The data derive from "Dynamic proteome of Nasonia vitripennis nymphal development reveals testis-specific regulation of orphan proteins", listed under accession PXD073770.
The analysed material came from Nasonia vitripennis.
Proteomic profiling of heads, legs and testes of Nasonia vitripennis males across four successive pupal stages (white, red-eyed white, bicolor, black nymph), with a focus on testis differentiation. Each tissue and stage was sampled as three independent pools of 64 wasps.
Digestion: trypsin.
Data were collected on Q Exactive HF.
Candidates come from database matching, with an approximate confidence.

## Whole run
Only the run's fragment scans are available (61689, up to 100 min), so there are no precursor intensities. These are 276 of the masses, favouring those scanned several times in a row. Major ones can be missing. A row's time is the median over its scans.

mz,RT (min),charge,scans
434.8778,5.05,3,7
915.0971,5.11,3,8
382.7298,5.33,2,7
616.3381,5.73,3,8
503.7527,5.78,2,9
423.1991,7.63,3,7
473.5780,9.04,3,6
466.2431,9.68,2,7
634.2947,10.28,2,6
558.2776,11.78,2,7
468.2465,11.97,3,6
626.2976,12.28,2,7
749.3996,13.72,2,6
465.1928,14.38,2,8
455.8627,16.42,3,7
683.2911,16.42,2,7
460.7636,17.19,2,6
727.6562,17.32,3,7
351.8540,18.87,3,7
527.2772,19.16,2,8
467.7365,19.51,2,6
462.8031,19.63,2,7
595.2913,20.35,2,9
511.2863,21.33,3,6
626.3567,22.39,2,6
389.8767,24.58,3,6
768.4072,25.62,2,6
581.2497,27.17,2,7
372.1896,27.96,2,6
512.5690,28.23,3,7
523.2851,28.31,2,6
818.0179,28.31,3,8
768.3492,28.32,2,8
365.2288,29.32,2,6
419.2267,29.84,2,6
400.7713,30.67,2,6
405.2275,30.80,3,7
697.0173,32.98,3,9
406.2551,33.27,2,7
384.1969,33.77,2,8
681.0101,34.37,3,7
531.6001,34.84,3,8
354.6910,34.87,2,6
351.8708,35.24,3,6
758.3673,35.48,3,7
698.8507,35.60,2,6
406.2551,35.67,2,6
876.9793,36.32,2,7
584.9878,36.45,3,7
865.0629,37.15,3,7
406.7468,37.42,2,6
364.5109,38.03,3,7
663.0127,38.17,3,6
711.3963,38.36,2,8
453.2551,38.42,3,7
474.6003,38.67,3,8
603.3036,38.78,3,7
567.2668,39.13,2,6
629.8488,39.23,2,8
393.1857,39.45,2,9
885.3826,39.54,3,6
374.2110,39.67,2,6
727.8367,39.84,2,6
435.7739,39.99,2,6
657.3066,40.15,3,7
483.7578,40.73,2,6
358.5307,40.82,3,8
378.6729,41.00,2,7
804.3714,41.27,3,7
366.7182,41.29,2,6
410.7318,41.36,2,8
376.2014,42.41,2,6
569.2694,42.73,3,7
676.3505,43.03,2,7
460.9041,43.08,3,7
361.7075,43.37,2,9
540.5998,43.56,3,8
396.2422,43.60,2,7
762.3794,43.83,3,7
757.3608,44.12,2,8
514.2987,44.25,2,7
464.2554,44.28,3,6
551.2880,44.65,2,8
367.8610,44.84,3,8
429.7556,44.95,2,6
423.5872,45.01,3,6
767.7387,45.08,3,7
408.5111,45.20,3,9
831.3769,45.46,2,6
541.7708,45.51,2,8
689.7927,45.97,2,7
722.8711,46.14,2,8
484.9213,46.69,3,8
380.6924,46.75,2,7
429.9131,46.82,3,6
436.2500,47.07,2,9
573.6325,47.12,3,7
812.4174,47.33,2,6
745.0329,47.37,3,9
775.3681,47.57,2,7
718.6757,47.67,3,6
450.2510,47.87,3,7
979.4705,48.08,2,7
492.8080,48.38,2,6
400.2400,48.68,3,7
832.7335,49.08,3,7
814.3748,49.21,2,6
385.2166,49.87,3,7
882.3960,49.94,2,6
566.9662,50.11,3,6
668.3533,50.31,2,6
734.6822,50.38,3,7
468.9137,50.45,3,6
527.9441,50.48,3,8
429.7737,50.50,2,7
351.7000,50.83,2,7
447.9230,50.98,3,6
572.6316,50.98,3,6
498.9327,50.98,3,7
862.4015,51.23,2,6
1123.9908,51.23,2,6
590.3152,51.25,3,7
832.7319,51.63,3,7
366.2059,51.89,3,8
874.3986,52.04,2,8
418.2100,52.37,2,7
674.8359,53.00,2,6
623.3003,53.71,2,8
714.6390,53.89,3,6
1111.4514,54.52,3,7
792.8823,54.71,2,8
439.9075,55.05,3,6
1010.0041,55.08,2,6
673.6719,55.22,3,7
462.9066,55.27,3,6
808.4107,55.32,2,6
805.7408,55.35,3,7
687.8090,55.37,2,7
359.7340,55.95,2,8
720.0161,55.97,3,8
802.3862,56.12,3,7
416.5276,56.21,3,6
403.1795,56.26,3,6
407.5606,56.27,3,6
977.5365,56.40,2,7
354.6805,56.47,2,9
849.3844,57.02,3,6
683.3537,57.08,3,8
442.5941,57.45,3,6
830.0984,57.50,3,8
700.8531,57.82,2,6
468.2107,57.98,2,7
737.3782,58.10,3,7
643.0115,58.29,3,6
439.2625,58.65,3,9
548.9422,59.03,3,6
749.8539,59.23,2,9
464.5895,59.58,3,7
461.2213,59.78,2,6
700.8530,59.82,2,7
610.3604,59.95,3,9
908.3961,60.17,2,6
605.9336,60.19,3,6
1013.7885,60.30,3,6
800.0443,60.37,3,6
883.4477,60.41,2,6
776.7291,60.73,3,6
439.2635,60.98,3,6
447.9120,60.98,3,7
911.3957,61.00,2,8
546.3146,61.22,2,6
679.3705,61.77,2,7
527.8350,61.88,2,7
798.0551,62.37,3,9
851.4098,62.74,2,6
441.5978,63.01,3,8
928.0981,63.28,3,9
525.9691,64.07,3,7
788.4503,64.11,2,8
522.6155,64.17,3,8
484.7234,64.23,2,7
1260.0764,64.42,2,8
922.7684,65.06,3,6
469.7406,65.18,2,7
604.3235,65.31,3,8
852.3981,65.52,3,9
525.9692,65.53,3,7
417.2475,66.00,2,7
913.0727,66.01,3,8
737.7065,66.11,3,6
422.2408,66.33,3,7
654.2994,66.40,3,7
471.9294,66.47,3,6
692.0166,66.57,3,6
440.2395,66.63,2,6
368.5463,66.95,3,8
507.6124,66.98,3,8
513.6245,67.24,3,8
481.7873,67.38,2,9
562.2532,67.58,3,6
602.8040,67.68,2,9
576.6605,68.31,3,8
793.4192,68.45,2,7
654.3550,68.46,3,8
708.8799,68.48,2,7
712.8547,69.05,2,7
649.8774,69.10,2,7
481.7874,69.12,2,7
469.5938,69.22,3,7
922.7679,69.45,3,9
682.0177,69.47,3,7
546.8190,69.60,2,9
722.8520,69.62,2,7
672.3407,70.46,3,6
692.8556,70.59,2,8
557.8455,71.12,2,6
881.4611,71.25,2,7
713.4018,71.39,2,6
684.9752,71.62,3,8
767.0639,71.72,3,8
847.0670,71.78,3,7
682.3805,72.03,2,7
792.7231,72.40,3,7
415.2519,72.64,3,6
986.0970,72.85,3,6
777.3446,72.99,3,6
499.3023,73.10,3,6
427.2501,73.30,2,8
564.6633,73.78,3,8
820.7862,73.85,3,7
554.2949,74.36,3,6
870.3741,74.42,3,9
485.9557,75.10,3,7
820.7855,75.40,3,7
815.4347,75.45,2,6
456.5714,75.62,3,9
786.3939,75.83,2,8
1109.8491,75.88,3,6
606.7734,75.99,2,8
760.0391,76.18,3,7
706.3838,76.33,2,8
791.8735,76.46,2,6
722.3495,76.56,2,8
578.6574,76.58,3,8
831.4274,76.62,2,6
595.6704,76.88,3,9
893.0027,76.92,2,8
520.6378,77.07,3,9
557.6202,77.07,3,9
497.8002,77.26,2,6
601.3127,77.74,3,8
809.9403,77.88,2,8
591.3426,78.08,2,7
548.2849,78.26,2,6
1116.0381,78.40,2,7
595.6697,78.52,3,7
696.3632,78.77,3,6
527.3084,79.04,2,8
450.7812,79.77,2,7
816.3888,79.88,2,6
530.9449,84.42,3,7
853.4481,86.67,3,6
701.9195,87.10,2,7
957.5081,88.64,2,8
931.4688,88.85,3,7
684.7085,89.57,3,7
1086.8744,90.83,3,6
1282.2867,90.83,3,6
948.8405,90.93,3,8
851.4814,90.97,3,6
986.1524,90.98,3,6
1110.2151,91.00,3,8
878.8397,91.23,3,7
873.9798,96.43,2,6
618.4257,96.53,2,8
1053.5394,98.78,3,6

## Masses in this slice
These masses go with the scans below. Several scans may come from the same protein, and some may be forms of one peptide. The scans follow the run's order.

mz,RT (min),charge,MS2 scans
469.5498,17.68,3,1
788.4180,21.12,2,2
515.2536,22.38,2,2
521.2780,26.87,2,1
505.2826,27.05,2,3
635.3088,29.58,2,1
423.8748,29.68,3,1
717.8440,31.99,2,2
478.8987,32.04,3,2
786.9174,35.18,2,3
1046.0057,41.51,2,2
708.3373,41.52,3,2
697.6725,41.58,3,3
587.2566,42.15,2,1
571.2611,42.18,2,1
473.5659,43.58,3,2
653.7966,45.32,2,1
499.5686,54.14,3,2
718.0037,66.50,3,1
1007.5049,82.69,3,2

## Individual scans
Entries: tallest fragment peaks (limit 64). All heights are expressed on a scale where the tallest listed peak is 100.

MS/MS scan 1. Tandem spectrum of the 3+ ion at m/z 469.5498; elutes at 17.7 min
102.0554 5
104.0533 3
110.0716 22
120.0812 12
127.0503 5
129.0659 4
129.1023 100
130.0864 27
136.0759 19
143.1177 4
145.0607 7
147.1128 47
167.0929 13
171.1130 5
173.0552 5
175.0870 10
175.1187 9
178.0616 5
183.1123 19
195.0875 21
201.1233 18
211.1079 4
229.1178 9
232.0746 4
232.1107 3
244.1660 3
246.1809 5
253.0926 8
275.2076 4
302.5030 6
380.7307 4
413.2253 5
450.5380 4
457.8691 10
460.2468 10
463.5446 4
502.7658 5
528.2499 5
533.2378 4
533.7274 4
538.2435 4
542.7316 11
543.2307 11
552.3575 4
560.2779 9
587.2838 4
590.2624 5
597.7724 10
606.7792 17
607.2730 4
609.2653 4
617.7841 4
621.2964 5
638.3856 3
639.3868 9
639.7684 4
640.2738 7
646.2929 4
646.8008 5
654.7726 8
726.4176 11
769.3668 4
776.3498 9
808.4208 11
Peak annotations:
102.0554 immonium E
129.1023 y1-18
130.0864 y1-17
145.0607 a2
147.1128 y1
173.0552 b2
246.1809 y2
380.7307 y7^2
463.5446 precursor-18^3
502.7658 y9^2
560.2779 y10^2
Best candidate: DGDDDEAKESVVK
Est. probability: 0.99
Alternative assignments: nothing close

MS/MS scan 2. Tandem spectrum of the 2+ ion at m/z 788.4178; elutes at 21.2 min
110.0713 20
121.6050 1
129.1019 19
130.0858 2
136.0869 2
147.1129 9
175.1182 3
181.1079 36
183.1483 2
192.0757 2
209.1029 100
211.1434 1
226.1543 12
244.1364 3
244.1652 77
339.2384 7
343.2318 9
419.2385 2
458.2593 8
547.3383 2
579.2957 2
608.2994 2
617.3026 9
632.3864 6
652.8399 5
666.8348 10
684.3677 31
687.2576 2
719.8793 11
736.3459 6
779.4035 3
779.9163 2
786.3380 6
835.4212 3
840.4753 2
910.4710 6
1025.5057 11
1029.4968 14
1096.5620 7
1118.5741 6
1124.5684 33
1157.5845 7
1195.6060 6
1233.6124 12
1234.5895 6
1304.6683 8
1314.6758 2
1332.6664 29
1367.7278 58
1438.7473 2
Peak annotations:
110.0713 immonium H
129.1019 y1-18
130.0858 y1-17
147.1129 y1
181.1079 a2
183.1483 PL-28 internal
209.1029 b2
211.1434 PL internal
226.1543 y2-18
244.1652 y2
339.2384 PLK internal
343.2318 y3
419.2385 b4
458.2593 y4
547.3383 b5
579.2957 y10^2
608.2994 b11-18^2
617.3026 b11^2
632.3864 PLKGHV internal
666.8348 b12^2
684.3677 y12^2
719.8793 y13^2
736.3459 y6
779.4035 precursor-18^2
779.9163 precursor-17^2
835.4212 y7
840.4753 b8
1029.4968 y9
1118.5741 b10
1157.5845 y10
1233.6124 b11
1304.6683 a12
1314.6758 b12-18
1332.6664 b12
1367.7278 y12
1438.7473 y13
Best candidate: HAPLKGHVYDDVPK
Est. probability: 0.99
Alternative assignments: nothing close

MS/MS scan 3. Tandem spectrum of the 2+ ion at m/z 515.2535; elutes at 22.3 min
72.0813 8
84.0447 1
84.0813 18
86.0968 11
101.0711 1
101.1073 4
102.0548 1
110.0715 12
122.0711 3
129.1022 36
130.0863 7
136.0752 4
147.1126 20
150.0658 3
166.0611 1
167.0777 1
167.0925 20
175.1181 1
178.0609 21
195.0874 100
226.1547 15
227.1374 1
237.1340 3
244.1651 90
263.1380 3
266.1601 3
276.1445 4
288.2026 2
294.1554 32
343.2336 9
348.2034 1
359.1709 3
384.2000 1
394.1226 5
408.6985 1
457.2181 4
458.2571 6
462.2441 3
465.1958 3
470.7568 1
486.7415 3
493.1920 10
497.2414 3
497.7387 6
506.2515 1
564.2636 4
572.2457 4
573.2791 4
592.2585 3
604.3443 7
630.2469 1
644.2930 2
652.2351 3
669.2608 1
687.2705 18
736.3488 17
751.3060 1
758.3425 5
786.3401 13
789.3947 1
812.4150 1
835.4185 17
Against scan 2, the neutral mass is about 546.33 Da lighter. Shared peaks include scan 2's y1, y2, y3, y4, y6 and y7. Moved by the same mass: scan 2's b8 to 294.1554 (b3 here), b10 to 572.2457 (b5 here), b11 to 687.2705 (b6 here), b12 to 786.3401 (b7 here).
Peak annotations:
72.0813 immonium V
84.0813 immonium K-17
101.1073 immonium K
110.0715 immonium H
129.1022 y1-18
130.0863 y1-17
136.0752 immonium Y
147.1126 y1
167.0925 a2
195.0874 b2
226.1547 y2-18
227.1374 y2-17
237.1340 HV internal
244.1651 y2
263.1380 VY internal
266.1601 a3
276.1445 b3-18
294.1554 b3
343.2336 y3
394.1226 YDD internal
457.2181 b4
458.2571 y4
486.7415 y8^2
493.1920 VYDD internal
506.2515 precursor-18^2
572.2457 b5
669.2608 b6-18
687.2705 b6
736.3488 y6
758.3425 a7
786.3401 b7
835.4185 y7
Best candidate: GHVYDDVPK
Est. probability: 0.99
Alternative assignments: nothing close

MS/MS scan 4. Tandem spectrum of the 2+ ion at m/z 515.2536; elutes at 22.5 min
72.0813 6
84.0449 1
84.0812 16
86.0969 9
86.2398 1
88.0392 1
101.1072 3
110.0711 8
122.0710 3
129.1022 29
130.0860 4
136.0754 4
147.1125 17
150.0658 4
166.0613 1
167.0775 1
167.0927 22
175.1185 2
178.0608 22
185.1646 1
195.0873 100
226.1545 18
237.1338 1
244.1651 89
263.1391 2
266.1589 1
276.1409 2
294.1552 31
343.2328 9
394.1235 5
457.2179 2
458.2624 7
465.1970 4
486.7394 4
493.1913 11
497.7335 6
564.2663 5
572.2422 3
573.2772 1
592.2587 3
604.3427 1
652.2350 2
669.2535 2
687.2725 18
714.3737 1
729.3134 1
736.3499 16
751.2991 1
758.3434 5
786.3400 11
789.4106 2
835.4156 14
The same precursor as scan 3 and at about the same time. Recurring here: that scan's b7, y1, y2, y3, y4, y6, y7 and y8^2.
Peak annotations:
72.0813 immonium V
84.0812 immonium K-17
88.0392 immonium D
101.1072 immonium K
110.0711 immonium H
129.1022 y1-18
130.0860 y1-17
136.0754 immonium Y
147.1125 y1
167.0927 a2
195.0873 b2
226.1545 y2-18
237.1338 HV internal
244.1651 y2
263.1391 VY internal
266.1589 a3
294.1552 b3
343.2328 y3
394.1235 YDD internal
457.2179 b4
458.2624 y4
486.7394 y8^2
493.1913 VYDD internal
572.2422 b5
687.2725 b6
736.3499 y6
758.3434 a7
786.3400 b7
835.4156 y7
Best candidate: GHVYDDVPK
Est. probability: 0.99
Alternative assignments: nothing close

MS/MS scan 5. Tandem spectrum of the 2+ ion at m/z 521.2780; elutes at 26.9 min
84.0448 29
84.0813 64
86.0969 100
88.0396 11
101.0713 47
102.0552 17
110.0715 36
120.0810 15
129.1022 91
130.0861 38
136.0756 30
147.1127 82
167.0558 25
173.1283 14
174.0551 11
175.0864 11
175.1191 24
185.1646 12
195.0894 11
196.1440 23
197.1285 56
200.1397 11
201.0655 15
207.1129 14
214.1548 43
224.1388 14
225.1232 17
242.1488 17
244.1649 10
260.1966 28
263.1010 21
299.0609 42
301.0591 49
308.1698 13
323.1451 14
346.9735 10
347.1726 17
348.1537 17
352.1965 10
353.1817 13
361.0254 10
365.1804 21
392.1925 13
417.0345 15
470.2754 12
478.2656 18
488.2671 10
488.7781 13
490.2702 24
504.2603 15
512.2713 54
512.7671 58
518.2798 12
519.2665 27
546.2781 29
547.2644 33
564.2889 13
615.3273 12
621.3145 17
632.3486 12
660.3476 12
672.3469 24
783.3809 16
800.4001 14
Peak annotations:
84.0448 immonium Q-17
84.0813 immonium K-17
86.0969 immonium L/I
101.0713 a1
110.0715 immonium H
129.1022 y1-18
130.0861 y1-17
147.1127 y1
195.0894 GH internal
214.1548 a2
224.1388 b2-18
225.1232 b2-17
242.1488 b2
308.1698 y4^2
323.1451 QGH internal
347.1726 y2-18
348.1537 y2-17
352.1965 b3-18
353.1817 b3-17
365.1804 y2
392.1925 y6-17^2
478.2656 y3
512.2713 precursor-18^2
512.7671 precursor-17^2
546.2781 b5-18
547.2644 b5-17
564.2889 b5
615.3273 y4
660.3476 b6-17
672.3469 y5
783.3809 y6-17
800.4001 y6
Best candidate: QLQGHIW(+31.99)K
Est. probability: 0.90
Alternative assignments: nothing close

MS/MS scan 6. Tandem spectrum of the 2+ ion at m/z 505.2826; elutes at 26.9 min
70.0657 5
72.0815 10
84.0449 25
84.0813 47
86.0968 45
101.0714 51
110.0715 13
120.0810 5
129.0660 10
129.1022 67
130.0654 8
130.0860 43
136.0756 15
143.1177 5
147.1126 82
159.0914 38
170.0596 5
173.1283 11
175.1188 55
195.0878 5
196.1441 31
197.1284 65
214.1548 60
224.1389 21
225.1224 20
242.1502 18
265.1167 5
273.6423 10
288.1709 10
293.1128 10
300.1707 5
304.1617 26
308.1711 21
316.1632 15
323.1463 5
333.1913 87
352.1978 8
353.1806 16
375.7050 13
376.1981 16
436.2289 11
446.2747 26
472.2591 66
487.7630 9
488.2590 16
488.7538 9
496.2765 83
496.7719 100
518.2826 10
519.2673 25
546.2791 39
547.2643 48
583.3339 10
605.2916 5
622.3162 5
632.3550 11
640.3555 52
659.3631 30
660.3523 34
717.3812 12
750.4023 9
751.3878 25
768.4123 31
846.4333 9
Relative to scan 5, the neutral mass is about 31.99 Da lighter. Shared peaks include that scan's b2 and y1. Shifted by that mass: that scan's y2 to 333.1913, y3 to 446.2747, y4 to 583.3339, y5 to 640.3555, y6 to 768.4123.
Peak annotations:
84.0449 immonium Q-17
84.0813 immonium K-17
86.0968 immonium L/I
101.0714 a1
110.0715 immonium H
129.1022 y1-18
130.0860 y1-17
147.1126 y1
159.0914 immonium W
195.0878 GH internal
214.1548 a2
224.1389 b2-18
225.1224 b2-17
242.1502 b2
273.6423 b5-18^2
300.1707 IW internal
308.1711 GHI internal
316.1632 y2-17
323.1463 QGH internal
333.1913 y2
352.1978 b3-18
353.1806 b3-17
376.1981 y6-17^2
436.2289 LQGH internal
446.2747 y3
496.2765 precursor-18^2
496.7719 precursor-17^2
546.2791 b5-18
547.2643 b5-17
583.3339 y4
640.3555 y5
659.3631 b6-18
751.3878 y6-17
768.4123 y6
Best candidate: QLQGHIWK
Est. probability: 0.99
Alternative assignments: nothing close

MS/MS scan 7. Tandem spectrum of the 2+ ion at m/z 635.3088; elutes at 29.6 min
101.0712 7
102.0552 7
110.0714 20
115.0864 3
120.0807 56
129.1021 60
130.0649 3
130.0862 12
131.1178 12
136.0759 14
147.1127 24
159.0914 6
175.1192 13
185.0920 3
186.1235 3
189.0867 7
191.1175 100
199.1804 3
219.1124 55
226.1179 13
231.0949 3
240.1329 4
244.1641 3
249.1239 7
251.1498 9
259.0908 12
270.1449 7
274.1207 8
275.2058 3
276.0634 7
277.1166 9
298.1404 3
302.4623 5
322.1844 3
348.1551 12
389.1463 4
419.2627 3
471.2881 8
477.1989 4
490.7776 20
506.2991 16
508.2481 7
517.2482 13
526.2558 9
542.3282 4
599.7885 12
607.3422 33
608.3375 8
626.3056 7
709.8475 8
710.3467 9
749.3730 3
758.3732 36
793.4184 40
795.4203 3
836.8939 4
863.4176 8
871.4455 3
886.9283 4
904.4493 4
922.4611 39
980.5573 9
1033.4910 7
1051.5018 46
Peak annotations:
102.0552 immonium E
120.0807 immonium F
129.1021 y1-18
130.0862 y1-17
147.1127 y1
159.0914 immonium W
186.1235 GK internal
189.0867 TS internal
191.1175 a2
219.1124 b2
249.1239 FE-28 internal
259.0908 EE internal
275.2058 y2
277.1166 FE internal
348.1551 b3
419.2627 y4
477.1989 b4
506.2991 y5
517.2482 y9-18^2
526.2558 y9^2
599.7885 y10^2
607.3422 y6
626.3056 precursor-18^2
793.4184 y7
904.4493 y8-18
922.4611 y8
1033.4910 y9-18
1051.5018 y9
Best candidate: AFEEWTSSGKK
Est. probability: 0.99
Alternative assignments: nothing close

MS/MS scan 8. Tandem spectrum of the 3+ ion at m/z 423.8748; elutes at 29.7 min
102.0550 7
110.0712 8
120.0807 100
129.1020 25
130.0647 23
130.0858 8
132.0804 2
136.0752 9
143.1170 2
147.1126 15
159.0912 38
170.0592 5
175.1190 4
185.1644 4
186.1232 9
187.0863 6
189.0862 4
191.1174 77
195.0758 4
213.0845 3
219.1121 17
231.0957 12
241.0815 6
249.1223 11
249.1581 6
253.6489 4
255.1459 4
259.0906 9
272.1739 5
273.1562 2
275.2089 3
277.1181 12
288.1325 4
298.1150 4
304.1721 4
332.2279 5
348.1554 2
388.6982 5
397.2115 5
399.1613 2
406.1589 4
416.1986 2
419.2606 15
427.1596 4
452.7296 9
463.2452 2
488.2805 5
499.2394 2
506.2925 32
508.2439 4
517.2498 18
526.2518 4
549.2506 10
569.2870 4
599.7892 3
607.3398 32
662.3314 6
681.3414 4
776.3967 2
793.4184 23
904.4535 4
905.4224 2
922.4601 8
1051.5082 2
Same neutral mass as scan 7, at another charge and at about the same time. Shared peaks include scan 7's y4, y5, y6, y7, y8, y9, y9^2 and y10^2.
Peak annotations:
102.0550 immonium E
120.0807 immonium F
129.1020 y1-18
130.0858 y1-17
147.1126 y1
159.0912 immonium W
186.1232 GK internal
189.0862 TS internal
191.1174 a2
219.1121 b2
231.0957 EE-28 internal
241.0815 EE-18 internal
249.1223 FE-28 internal
253.6489 y5^2
255.1459 SGK-18 internal
259.0906 EE internal
273.1562 SGK internal
275.2089 y2
277.1181 FE internal
288.1325 WT internal
304.1721 y6^2
332.2279 y3
348.1554 b3
388.6982 y7-17^2
397.2115 y7^2
406.1589 FEE internal
419.2606 y4
452.7296 y8-18^2
488.2805 y5-18
506.2925 y5
517.2498 y9-18^2
526.2518 y9^2
599.7892 y10^2
607.3398 y6
776.3967 y7-17
793.4184 y7
904.4535 y8-18
922.4601 y8
1051.5082 y9
Best candidate: AFEEWTSSGKK
Est. probability: 0.99
Alternative assignments: nothing close

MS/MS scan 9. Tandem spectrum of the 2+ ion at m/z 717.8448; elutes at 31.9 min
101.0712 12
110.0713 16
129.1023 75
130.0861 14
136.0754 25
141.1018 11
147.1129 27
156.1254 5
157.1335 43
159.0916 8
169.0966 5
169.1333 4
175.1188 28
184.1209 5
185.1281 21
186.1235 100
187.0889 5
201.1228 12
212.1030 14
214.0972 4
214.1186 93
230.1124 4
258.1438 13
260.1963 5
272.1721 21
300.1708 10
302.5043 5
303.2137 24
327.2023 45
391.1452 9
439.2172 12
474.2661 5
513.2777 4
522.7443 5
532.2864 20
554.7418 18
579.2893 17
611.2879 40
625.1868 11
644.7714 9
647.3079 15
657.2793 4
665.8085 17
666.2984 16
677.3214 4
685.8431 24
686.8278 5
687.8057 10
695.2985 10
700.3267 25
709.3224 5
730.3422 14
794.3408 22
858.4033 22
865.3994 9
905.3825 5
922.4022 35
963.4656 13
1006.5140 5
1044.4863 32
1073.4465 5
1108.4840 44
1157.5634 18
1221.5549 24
Peak annotations:
101.0712 immonium Q
129.1023 y1-18
130.0861 y1-17
147.1129 y1
159.0916 immonium W
186.1235 a2
214.1186 b2
300.1708 LW internal
303.2137 y2
327.2023 b3
513.2777 b4
522.7443 y8-64^2
532.2864 y4
554.7418 y8^2
579.2893 y9-64^2
611.2879 y9^2
647.3079 y5
685.8431 precursor-64^2
709.3224 precursor-17^2
730.3422 y6-64
794.3408 y6
858.4033 y7-64
905.3825 y7-17
922.4022 y7
1044.4863 y8-64
1108.4840 y8
1157.5634 y9-64
1221.5549 y9
Best candidate: NVLWQM(+15.99)DNDRK
Est. probability: 0.99
Alternative assignments: nothing close

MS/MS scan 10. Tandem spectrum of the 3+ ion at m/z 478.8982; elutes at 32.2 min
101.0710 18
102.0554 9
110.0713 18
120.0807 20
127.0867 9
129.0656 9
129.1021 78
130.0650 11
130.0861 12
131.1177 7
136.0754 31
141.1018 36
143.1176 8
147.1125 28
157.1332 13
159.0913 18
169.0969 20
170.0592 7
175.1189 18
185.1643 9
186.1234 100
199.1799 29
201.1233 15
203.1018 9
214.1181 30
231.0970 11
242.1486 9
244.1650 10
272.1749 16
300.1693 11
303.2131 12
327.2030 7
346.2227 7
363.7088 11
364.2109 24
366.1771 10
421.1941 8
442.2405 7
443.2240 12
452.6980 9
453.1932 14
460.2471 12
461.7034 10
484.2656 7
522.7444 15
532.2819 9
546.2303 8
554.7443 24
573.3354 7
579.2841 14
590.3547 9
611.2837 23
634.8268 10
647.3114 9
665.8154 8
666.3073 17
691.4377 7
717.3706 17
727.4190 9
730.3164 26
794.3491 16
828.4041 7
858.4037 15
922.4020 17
Same neutral mass as scan 9, at another charge and at about the same time. Recurring here: scan 9's y1, y2, y4, y5, y6, y7, y8^2 and y9^2.
Peak annotations:
101.0710 immonium Q
129.1021 y1-18
130.0861 y1-17
147.1125 y1
159.0913 immonium W
186.1234 a2
214.1181 b2
303.2131 y2
327.2030 b3
452.6980 y7-18^2
453.1932 y7-17^2
461.7034 y7^2
522.7444 y8-64^2
532.2819 y4
546.2303 y8-17^2
554.7443 y8^2
579.2841 y9-64^2
611.2837 y9^2
647.3114 y5
794.3491 y6
858.4037 y7-64
922.4020 y7
Best candidate: NVLWQM(+15.99)DNDRK
Est. probability: 0.99
Alternative assignments: nothing close

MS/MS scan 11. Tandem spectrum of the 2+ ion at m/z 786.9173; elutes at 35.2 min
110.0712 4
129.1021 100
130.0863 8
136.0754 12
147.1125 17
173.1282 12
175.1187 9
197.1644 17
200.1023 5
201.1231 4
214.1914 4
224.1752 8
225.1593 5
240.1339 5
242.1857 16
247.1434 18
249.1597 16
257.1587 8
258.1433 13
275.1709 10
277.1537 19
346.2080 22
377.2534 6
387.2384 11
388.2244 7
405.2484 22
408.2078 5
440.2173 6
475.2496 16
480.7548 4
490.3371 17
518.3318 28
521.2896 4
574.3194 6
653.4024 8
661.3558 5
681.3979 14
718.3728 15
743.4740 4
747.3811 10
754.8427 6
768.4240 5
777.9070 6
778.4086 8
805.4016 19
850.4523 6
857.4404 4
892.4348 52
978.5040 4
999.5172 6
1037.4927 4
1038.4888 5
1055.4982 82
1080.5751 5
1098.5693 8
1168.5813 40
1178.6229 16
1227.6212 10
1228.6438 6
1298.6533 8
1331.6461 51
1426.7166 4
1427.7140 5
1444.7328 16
Peak annotations:
129.1021 y1-18
130.0863 y1-17
136.0754 immonium Y
147.1125 y1
200.1023 AQ internal
214.1914 a2
224.1752 b2-18
225.1593 b2-17
242.1857 b2
249.1597 LY-28 internal
257.1587 y2-18
258.1433 y2-17
275.1709 y2
277.1537 LY internal
346.2080 y3
377.2534 a3
387.2384 b3-18
388.2244 b3-17
405.2484 b3
440.2173 YIY internal
475.2496 y4
490.3371 a4
518.3318 b4
574.3194 y5
653.4024 a5
661.3558 y6
681.3979 b5
718.3728 y7
768.4240 b6
777.9070 precursor-18^2
778.4086 precursor-17^2
805.4016 y8
892.4348 y9
999.5172 b9
1037.4927 y10-18
1055.4982 y10
1080.5751 b10-18
1168.5813 y11
1227.6212 b11
1298.6533 b12
1331.6461 y12
1426.7166 b13
1427.7140 y13-17
1444.7328 y13
Best candidate: KLYIYSSGSVEAQK
Est. probability: 0.99
Alternative assignments: nothing close

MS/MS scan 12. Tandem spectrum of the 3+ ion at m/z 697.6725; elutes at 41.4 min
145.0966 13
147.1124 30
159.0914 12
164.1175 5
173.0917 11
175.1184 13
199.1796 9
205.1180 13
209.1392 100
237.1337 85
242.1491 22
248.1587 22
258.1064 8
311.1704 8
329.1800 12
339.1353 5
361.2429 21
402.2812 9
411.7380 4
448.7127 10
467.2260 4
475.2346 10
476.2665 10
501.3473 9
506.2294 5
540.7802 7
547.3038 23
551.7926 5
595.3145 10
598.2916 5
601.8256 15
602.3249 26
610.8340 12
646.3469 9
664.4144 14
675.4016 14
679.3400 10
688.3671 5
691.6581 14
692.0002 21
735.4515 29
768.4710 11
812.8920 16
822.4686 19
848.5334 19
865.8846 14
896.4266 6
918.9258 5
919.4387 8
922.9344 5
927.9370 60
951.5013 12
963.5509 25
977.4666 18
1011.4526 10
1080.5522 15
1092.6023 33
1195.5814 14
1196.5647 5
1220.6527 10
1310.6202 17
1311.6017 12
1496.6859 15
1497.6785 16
Peak annotations:
147.1124 y1
159.0914 immonium W
209.1392 a2
237.1337 b2
248.1587 y2
361.2429 y3
411.7380 y7^2
448.7127 b7^2
467.2260 b4
476.2665 y4
506.2294 b8^2
540.7802 y9^2
547.3038 y5
595.3145 b5
598.2916 y10^2
675.4016 y6
691.6581 precursor-18^3
692.0002 precursor-17^3
812.8920 y13^2
822.4686 y7
865.8846 b14^2
896.4266 b7
918.9258 y15-18^2
927.9370 y15^2
951.5013 y8
977.4666 y16^2
1011.4526 b8
1080.5522 y9
1195.5814 y10
1310.6202 y11
1496.6859 y12
1497.6785 y12 isotope
Best candidate: HVTEKWDDEEFKADLTK
Est. probability: 0.99
Alternative assignments: nothing close

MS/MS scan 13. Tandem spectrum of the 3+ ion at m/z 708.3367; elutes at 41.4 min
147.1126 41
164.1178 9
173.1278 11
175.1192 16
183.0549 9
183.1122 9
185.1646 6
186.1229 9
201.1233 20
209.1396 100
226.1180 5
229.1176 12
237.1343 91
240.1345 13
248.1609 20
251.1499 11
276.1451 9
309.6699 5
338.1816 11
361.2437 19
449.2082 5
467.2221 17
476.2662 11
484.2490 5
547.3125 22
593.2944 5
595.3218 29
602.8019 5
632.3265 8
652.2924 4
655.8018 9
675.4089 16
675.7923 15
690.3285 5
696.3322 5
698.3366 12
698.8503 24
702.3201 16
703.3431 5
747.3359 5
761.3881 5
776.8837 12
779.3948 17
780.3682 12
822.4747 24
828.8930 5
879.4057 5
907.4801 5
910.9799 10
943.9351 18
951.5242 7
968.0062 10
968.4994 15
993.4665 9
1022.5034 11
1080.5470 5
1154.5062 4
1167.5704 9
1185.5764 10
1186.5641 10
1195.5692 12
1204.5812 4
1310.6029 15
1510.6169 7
Against scan 12, the neutral mass is about 31.99 Da heavier. The peaks in common include that scan's y3, y4, y5, y6, y7, y9, y10 and y11. Moved by the same mass, divided by the ion's charge: scan 12's y13^2 to 828.8930, y15^2 to 943.9351, y16^2 to 993.4665.
Peak annotations:
147.1126 y1
173.1278 VT-28 internal
183.1122 VT-18 internal
201.1233 VT internal
209.1396 a2
229.1176 DL internal
237.1343 b2
248.1609 y2
338.1816 b3
361.2437 y3
449.2082 b4-18
467.2221 b4
476.2662 y4
547.3125 y5
595.3218 b5
655.8018 y11^2
675.4089 y6
702.3201 precursor-18^3
822.4747 y7
828.8930 y13^2
943.9351 y15^2
951.5242 y8
993.4665 y16^2
1080.5470 y9
1195.5692 y10
1310.6029 y11
Best candidate: HVTEKW(+31.99)DDEEFKADLTK
Est. probability: 0.90
Alternative assignments: nothing close

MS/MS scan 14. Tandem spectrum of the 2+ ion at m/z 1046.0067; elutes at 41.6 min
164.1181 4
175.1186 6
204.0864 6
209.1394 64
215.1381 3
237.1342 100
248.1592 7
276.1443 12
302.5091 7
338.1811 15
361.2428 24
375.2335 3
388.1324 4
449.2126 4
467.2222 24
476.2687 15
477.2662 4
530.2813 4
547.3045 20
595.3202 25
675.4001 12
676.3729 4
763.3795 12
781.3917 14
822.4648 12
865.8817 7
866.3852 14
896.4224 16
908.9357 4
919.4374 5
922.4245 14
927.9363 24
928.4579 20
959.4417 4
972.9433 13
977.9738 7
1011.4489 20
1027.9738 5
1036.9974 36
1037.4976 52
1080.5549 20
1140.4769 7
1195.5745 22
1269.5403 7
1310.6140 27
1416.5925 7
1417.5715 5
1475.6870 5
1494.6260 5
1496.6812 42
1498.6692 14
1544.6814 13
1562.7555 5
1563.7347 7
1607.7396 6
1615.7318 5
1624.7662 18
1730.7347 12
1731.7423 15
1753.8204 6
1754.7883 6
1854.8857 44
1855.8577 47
The same neutral mass as scan 12, at another charge and at about the same time. The peaks in common include scan 12's y5, y6, y7, y9, y10, y11, y12 and y15^2.
Peak annotations:
209.1394 a2
215.1381 LT internal
237.1342 b2
248.1592 y2
338.1811 b3
361.2428 y3
449.2126 b4-18
467.2222 b4
476.2687 y4
530.2813 y5-17
547.3045 y5
595.3202 b5
675.4001 y6
763.3795 b6-18
781.3917 b6
822.4648 y7
865.8817 b14^2
896.4224 b7
919.4374 y15-17^2
922.4245 b15^2
927.9363 y15^2
972.9433 b16^2
1011.4489 b8
1036.9974 precursor-18^2
1037.4976 precursor-17^2
1080.5549 y9
1140.4769 b9
1195.5745 y10
1269.5403 b10
1310.6140 y11
1416.5925 b11
1496.6812 y12
1544.6814 b12
1607.7396 y13-17
1615.7318 b13
1624.7662 y13
1730.7347 b14
1731.7423 b14 isotope
1753.8204 y14
1854.8857 y15
Best candidate: HVTEKWDDEEFKADLTK
Est. probability: 0.99
Alternative assignments: nothing close

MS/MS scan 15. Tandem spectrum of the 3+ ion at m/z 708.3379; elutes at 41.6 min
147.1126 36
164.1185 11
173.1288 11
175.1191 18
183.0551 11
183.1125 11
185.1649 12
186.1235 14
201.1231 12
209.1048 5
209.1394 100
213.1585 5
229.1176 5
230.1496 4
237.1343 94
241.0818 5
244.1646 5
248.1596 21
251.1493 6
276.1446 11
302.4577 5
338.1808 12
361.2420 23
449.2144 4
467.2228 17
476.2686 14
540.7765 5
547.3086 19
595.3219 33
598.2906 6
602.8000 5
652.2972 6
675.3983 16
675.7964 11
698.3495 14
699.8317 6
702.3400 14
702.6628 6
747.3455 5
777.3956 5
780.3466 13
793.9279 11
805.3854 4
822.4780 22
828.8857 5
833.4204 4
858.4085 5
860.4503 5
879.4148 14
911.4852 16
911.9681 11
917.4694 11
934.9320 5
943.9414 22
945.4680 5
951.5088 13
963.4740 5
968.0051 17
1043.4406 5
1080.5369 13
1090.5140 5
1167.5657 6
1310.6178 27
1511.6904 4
The same precursor as scan 13 and at about the same time. Shared peaks include scan 13's y5, y6, y7, y8, y9, y11, y13^2 and y15^2.
Peak annotations:
147.1126 y1
173.1288 VT-28 internal
183.1125 VT-18 internal
201.1231 VT internal
209.1394 a2
229.1176 DL internal
230.1496 y2-18
237.1343 b2
248.1596 y2
338.1808 b3
361.2420 y3
449.2144 b4-18
467.2228 b4
476.2686 y4
540.7765 y9^2
547.3086 y5
595.3219 b5
598.2906 y10^2
675.3983 y6
702.3400 precursor-18^3
702.6628 precursor-17^3
780.3466 b12-17^2
822.4780 y7
828.8857 y13^2
934.9320 y15-18^2
943.9414 y15^2
951.5088 y8
1043.4406 b8
1080.5369 y9
1310.6178 y11
Best candidate: HVTEKW(+31.99)DDEEFKADLTK
Est. probability: 0.90
Alternative assignments: nothing close

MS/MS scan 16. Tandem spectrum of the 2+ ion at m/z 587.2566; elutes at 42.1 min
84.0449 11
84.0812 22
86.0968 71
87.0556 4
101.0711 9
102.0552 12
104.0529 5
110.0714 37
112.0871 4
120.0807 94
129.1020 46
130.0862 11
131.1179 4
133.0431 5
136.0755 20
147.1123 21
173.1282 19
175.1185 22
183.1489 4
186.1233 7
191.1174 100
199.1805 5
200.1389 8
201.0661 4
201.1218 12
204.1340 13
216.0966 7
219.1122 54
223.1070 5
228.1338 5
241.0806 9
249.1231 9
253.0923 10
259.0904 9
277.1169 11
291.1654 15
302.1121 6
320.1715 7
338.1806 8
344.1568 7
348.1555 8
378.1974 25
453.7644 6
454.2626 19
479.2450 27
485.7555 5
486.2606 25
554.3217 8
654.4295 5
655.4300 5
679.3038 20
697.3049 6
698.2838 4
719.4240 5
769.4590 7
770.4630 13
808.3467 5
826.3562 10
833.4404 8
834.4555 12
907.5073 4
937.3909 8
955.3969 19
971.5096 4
Relative to scan 8, this peptide measures about 96.10 Da lighter. The peaks in common include that scan's b2, b3 and y1. Shifted by that mass: scan 8's y8 to 826.3562 (y7 here), y9 to 955.3969 (y8 here).
Peak annotations:
84.0449 immonium E-18
84.0812 immonium K-17
102.0552 immonium E
120.0807 immonium F
129.1020 y1-18
130.0862 y1-17
147.1123 y1
186.1233 y2-18
191.1174 a2
204.1340 y2
219.1122 b2
241.0806 EE-18 internal
249.1231 FE-28 internal
259.0904 EE internal
277.1169 FE internal
291.1654 y3
348.1555 b3
378.1974 y4
479.2450 y5
679.3038 y6-18
808.3467 y7-18
826.3562 y7
937.3909 y8-18
955.3969 y8
Best candidate: AFEEW(+31.99)TSSGK
Est. probability: 0.90
Alternative assignments: nothing close

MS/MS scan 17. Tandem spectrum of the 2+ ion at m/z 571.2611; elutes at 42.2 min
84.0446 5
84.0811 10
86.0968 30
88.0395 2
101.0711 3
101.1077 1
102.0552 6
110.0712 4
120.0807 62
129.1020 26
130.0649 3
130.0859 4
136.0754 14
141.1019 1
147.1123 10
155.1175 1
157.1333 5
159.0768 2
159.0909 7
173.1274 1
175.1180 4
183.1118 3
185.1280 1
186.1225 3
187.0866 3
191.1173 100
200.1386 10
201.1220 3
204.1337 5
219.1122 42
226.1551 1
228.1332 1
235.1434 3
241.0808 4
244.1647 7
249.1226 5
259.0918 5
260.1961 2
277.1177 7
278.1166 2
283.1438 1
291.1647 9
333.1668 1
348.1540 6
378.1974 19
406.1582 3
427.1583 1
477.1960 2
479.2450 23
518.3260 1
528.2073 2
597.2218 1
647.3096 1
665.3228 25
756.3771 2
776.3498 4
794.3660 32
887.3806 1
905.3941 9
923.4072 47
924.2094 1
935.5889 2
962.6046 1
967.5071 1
Compared with scan 16, the neutral mass is about 31.99 Da lighter. The peaks in common include scan 16's b2, b3, y1, y2, y3, y4 and y5. Shifted by that mass: scan 16's y7 to 794.3660, y8 to 923.4072.
Peak annotations:
84.0446 immonium E-18
84.0811 immonium K-17
101.1077 immonium K
102.0552 immonium E
120.0807 immonium F
129.1020 y1-18
130.0859 y1-17
147.1123 y1
159.0909 immonium W
186.1225 y2-18
191.1173 a2
204.1337 y2
219.1122 b2
241.0808 EE-18 internal
249.1226 FE-28 internal
259.0918 EE internal
277.1177 FE internal
291.1647 y3
333.1668 y6^2
348.1540 b3
378.1974 y4
406.1582 FEE internal
477.1960 b4
479.2450 y5
647.3096 y6-18
665.3228 y6
776.3498 y7-18
794.3660 y7
905.3941 y8-18
923.4072 y8
Best candidate: AFEEWTSSGK
Est. probability: 0.99
Alternative assignments: nothing close

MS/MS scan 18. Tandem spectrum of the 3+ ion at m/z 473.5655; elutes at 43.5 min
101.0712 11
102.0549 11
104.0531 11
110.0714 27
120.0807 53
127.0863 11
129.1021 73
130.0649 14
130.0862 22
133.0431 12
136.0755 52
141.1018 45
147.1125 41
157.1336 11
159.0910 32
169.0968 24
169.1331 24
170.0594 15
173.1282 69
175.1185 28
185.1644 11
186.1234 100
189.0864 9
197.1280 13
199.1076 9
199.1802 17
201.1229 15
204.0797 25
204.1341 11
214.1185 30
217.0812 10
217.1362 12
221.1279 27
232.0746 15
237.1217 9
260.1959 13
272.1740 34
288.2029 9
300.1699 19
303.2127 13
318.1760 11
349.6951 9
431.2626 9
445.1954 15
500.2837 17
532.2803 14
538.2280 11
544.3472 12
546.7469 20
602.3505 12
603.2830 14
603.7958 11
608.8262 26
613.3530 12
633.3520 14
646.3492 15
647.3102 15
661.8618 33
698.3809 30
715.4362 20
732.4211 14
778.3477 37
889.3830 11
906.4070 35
Compared with scan 10, this peptide measures about 16.00 Da lighter. Recurring here: scan 10's b2, y1, y2, y4 and y5. Shifted by that mass, divided by the ion's charge: that scan's y6 to 778.3477, y7 to 906.4070, y8^2 to 546.7469, y9^2 to 603.2830.
Peak annotations:
101.0712 immonium Q
104.0531 immonium M
129.1021 y1-18
130.0862 y1-17
147.1125 y1
159.0910 immonium W
186.1234 a2
214.1185 b2
303.2127 y2
445.1954 y7-17^2
532.2803 y4
538.2280 y8-17^2
546.7469 y8^2
603.2830 y9^2
647.3102 y5
778.3477 y6
889.3830 y7-17
906.4070 y7
Best candidate: NVLWQMDNDRK
Est. probability: 0.99
Alternative assignments: nothing close

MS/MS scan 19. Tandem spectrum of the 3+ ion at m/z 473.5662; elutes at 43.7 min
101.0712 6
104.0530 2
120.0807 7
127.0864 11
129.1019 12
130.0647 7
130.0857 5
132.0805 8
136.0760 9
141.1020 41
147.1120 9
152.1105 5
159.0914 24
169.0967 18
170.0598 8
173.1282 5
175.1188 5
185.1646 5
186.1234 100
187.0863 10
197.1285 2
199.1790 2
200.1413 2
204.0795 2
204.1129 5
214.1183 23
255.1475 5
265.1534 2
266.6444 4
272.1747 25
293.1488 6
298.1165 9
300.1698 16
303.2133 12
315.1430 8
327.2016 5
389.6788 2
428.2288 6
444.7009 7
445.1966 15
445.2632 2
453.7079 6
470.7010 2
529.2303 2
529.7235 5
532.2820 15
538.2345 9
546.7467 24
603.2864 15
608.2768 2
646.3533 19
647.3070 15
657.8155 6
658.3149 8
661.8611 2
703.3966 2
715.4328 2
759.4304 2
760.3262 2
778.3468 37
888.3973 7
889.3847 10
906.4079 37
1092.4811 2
The same precursor as scan 18 and at about the same time. Shared peaks include scan 18's y1, y2, y4, y5, y6, y7, y8^2 and y9^2.
Peak annotations:
101.0712 immonium Q
104.0530 immonium M
129.1019 y1-18
130.0857 y1-17
147.1120 y1
152.1105 y2^2
159.0914 immonium W
186.1234 a2
214.1183 b2
266.6444 y4^2
272.1747 LW-28 internal
300.1698 LW internal
303.2133 y2
315.1430 WQ internal
327.2016 b3
389.6788 y6^2
428.2288 LWQ internal
444.7009 y7-18^2
445.1966 y7-17^2
453.7079 y7^2
532.2820 y4
538.2345 y8-17^2
546.7467 y8^2
603.2864 y9^2
647.3070 y5
778.3468 y6
888.3973 y7-18
889.3847 y7-17
906.4079 y7
1092.4811 y8
Best candidate: NVLWQMDNDRK
Est. probability: 0.99
Alternative assignments: nothing close

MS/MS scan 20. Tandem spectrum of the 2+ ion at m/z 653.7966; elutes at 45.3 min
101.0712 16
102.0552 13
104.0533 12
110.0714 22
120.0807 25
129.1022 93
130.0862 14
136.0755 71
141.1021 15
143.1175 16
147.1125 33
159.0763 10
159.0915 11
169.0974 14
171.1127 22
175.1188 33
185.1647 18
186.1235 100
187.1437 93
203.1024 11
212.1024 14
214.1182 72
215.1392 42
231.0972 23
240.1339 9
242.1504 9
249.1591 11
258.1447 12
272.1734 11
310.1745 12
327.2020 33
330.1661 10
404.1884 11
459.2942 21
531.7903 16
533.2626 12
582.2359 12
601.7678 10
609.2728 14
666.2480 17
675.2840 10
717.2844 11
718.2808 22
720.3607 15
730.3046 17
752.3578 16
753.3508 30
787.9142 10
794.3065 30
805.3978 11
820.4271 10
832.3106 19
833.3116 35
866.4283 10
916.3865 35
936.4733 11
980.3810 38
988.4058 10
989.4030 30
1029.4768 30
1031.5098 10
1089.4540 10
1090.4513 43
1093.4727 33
Relative to scan 10, the neutral mass is about 128.09 Da lighter. The peaks in common include scan 10's b2 and b3. Moved by the same mass: that scan's y2 to 175.1188 (y1 here), y4 to 404.1884 (y3 here), y6 to 666.2480 (y5 here), y7 to 794.3065 (y6 here).
Peak annotations:
101.0712 immonium Q
104.0533 immonium M
159.0915 immonium W
175.1188 y1
186.1235 a2
214.1182 b2
310.1745 b3-17
327.2020 b3
404.1884 y3
666.2480 y5
730.3046 y6-64
794.3065 y6
916.3865 y7-64
980.3810 y7
1029.4768 y8-64
1093.4727 y8
Best candidate: NVLWQM(+15.99)DNDR
Est. probability: 0.99
Alternative assignments: nothing close

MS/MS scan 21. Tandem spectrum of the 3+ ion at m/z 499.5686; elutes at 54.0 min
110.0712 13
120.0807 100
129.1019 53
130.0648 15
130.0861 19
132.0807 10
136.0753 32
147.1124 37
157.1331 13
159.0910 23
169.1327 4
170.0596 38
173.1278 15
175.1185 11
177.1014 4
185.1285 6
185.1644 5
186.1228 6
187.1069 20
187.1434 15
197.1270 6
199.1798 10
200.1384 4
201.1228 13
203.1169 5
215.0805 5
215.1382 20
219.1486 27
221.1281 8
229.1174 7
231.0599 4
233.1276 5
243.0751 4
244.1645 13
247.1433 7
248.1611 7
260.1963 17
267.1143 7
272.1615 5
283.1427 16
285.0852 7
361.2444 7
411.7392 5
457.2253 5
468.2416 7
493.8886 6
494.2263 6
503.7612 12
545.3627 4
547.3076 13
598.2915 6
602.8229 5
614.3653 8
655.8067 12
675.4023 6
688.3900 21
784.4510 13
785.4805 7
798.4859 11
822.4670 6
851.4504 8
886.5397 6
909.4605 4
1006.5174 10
Relative to scan 12, this peptide measures about 594.31 Da lighter. Shared peaks include scan 12's y1, y2, y3, y5, y6, y7, y7^2 and y10^2.
Peak annotations:
120.0807 immonium F
129.1019 y1-18
130.0861 y1-17
147.1124 y1
159.0910 immonium W
248.1611 y2
361.2444 y3
411.7392 y7^2
493.8886 precursor-17^3
494.2263 precursor-17^3 isotope
547.3076 y5
598.2915 y10^2
655.8067 y11^2
675.4023 y6
822.4670 y7
Best candidate: WDDEEFKADLTK
Est. probability: 0.99
Alternative assignments: nothing close

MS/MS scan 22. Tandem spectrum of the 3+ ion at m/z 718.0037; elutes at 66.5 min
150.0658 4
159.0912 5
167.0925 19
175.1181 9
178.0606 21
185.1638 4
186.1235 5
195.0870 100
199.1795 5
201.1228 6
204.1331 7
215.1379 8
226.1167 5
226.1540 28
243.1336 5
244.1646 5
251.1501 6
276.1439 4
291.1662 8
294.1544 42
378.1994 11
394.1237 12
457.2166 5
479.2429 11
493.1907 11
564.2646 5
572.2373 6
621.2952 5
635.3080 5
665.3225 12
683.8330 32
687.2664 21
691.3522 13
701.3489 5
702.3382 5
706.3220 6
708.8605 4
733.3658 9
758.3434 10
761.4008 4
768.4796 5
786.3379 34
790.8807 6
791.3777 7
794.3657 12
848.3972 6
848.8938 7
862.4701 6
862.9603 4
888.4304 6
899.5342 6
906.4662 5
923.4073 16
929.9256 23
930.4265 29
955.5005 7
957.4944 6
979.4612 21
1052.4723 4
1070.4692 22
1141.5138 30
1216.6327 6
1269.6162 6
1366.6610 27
Compared with scan 17, the neutral mass is about 1010.48 Da heavier. Shared peaks include scan 17's y2, y3, y4, y5, y6, y7 and y8.
Peak annotations:
159.0912 immonium W
167.0925 a2
186.1235 y2-18
195.0870 b2
204.1331 y2
226.1540 PK internal
276.1439 b3-18
291.1662 y3
294.1544 b3
378.1994 y4
394.1237 YDD internal
457.2166 b4
479.2429 y5
493.1907 VYDD internal
572.2373 b5
635.3080 y11^2
665.3225 y6
683.8330 y12^2
687.2664 b6
702.3382 PKAFEE internal
733.3658 y13^2
758.3434 a7
786.3379 b7
790.8807 y14^2
791.3777 y14^2 isotope
794.3657 y7
848.3972 y15^2
848.8938 y15^2 isotope
923.4073 y8
929.9256 y16^2
930.4265 y16^2 isotope
979.4612 y17^2
1052.4723 y9-18
1070.4692 y9
1141.5138 y10
1269.6162 y11
1366.6610 y12
Best candidate: GHVYDDVPKAFEEWTSSGK
Est. probability: 0.99
Alternative assignments: nothing close

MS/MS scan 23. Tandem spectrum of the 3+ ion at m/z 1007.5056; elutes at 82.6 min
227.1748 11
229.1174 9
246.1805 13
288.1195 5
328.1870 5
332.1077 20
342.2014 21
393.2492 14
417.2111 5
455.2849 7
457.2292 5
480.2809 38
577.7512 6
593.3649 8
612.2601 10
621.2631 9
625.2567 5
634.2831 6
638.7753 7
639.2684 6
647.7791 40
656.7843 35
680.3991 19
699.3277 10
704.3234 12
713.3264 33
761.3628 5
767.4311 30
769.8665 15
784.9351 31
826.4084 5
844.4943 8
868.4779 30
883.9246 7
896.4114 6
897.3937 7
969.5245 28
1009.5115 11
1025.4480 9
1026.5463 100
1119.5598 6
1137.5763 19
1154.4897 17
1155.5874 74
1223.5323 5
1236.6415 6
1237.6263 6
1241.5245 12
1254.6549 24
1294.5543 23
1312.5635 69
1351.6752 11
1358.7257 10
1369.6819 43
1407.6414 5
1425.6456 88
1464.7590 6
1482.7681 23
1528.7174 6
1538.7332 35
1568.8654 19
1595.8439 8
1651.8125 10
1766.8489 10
Peak annotations:
227.1748 II internal
229.1174 LD internal
246.1805 y2
288.1195 b3
328.1870 LDV internal
342.2014 ILD internal
393.2492 y3
455.2849 IILD internal
457.2292 LDVE internal
480.2809 y4
577.7512 b10^2
593.3649 y5
612.2601 b11-18^2
621.2631 b11^2
647.7791 b12-18^2
656.7843 b12^2
680.3991 y6
704.3234 b13-18^2
713.3264 b13^2
761.3628 b14-17^2
767.4311 y7
769.8665 b14^2
826.4084 b15^2
868.4779 y8
883.9246 b16^2
897.3937 b8
969.5245 y9
1009.5115 y10-17
1025.4480 b9
1026.5463 y10
1137.5763 y11-18
1154.4897 b10
1155.5874 y11
1236.6415 y12-18
1237.6263 y12-17
1241.5245 b11
1254.6549 y12
1294.5543 b12-18
1312.5635 b12
1351.6752 y13-18
1369.6819 y13
1407.6414 b13-18
1425.6456 b13
1464.7590 y14-18
1482.7681 y14
1538.7332 b14
1595.8439 y15
1651.8125 b15
1766.8489 b16
Best candidate: SAEELTEHQESAIILDVEGTTSSISFVK
Est. probability: 0.99
Alternative assignments: nothing close

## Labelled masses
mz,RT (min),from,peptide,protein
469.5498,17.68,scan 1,DGDDDEAKESVVK,Enolase-phosphatase E1 (A0A7M7Q3N3)
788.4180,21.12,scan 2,HAPLKGHVYDDVPK,Enolase-phosphatase E1 (A0A7M7Q3N3)
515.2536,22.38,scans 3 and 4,GHVYDDVPK,Enolase-phosphatase E1 (A0A7M7Q3N3)
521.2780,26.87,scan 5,QLQGHIW(+31.99)K,Enolase-phosphatase E1 (A0A7M7Q3N3)
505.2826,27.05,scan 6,QLQGHIWK,Enolase-phosphatase E1 (A0A7M7Q3N3)
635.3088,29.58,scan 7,AFEEWTSSGKK,Enolase-phosphatase E1 (A0A7M7Q3N3)
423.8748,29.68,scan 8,AFEEWTSSGKK,Enolase-phosphatase E1 (A0A7M7Q3N3)
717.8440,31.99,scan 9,NVLWQM(+15.99)DNDRK,Enolase-phosphatase E1 (A0A7M7Q3N3)
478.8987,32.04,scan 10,NVLWQM(+15.99)DNDRK,Enolase-phosphatase E1 (A0A7M7Q3N3)
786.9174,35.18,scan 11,KLYIYSSGSVEAQK,Enolase-phosphatase E1 (A0A7M7Q3N3)
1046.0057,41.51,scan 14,HVTEKWDDEEFKADLTK,Enolase-phosphatase E1 (A0A7M7Q3N3)
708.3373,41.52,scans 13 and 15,HVTEKW(+31.99)DDEEFKADLTK,Enolase-phosphatase E1 (A0A7M7Q3N3)
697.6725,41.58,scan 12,HVTEKWDDEEFKADLTK,Enolase-phosphatase E1 (A0A7M7Q3N3)
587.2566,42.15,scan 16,AFEEW(+31.99)TSSGK,Enolase-phosphatase E1 (A0A7M7Q3N3)
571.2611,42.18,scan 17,AFEEWTSSGK,Enolase-phosphatase E1 (A0A7M7Q3N3)
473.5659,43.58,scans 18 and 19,NVLWQMDNDRK,Enolase-phosphatase E1 (A0A7M7Q3N3)
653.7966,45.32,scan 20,NVLWQM(+15.99)DNDR,Enolase-phosphatase E1 (A0A7M7Q3N3)
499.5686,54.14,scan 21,WDDEEFKADLTK,Enolase-phosphatase E1 (A0A7M7Q3N3)
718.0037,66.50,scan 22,GHVYDDVPKAFEEWTSSGK,Enolase-phosphatase E1 (A0A7M7Q3N3)
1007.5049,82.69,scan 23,SAEELTEHQESAIILDVEGTTSSISFVK,Enolase-phosphatase E1 (A0A7M7Q3N3)

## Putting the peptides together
- Scans 1, 2, 3, 4, 5, 6, 7, 8, 9, 10, 11, 12, 13, 14, 15, 16, 17, 18, 19, 20, 21, 22 and 23: 13 peptides of Enolase-phosphatase E1 (A0A7M7Q3N3). These scans cover residues 7-34, 48-64, 85-108, 114-121 and 124-161 of its 639 residues.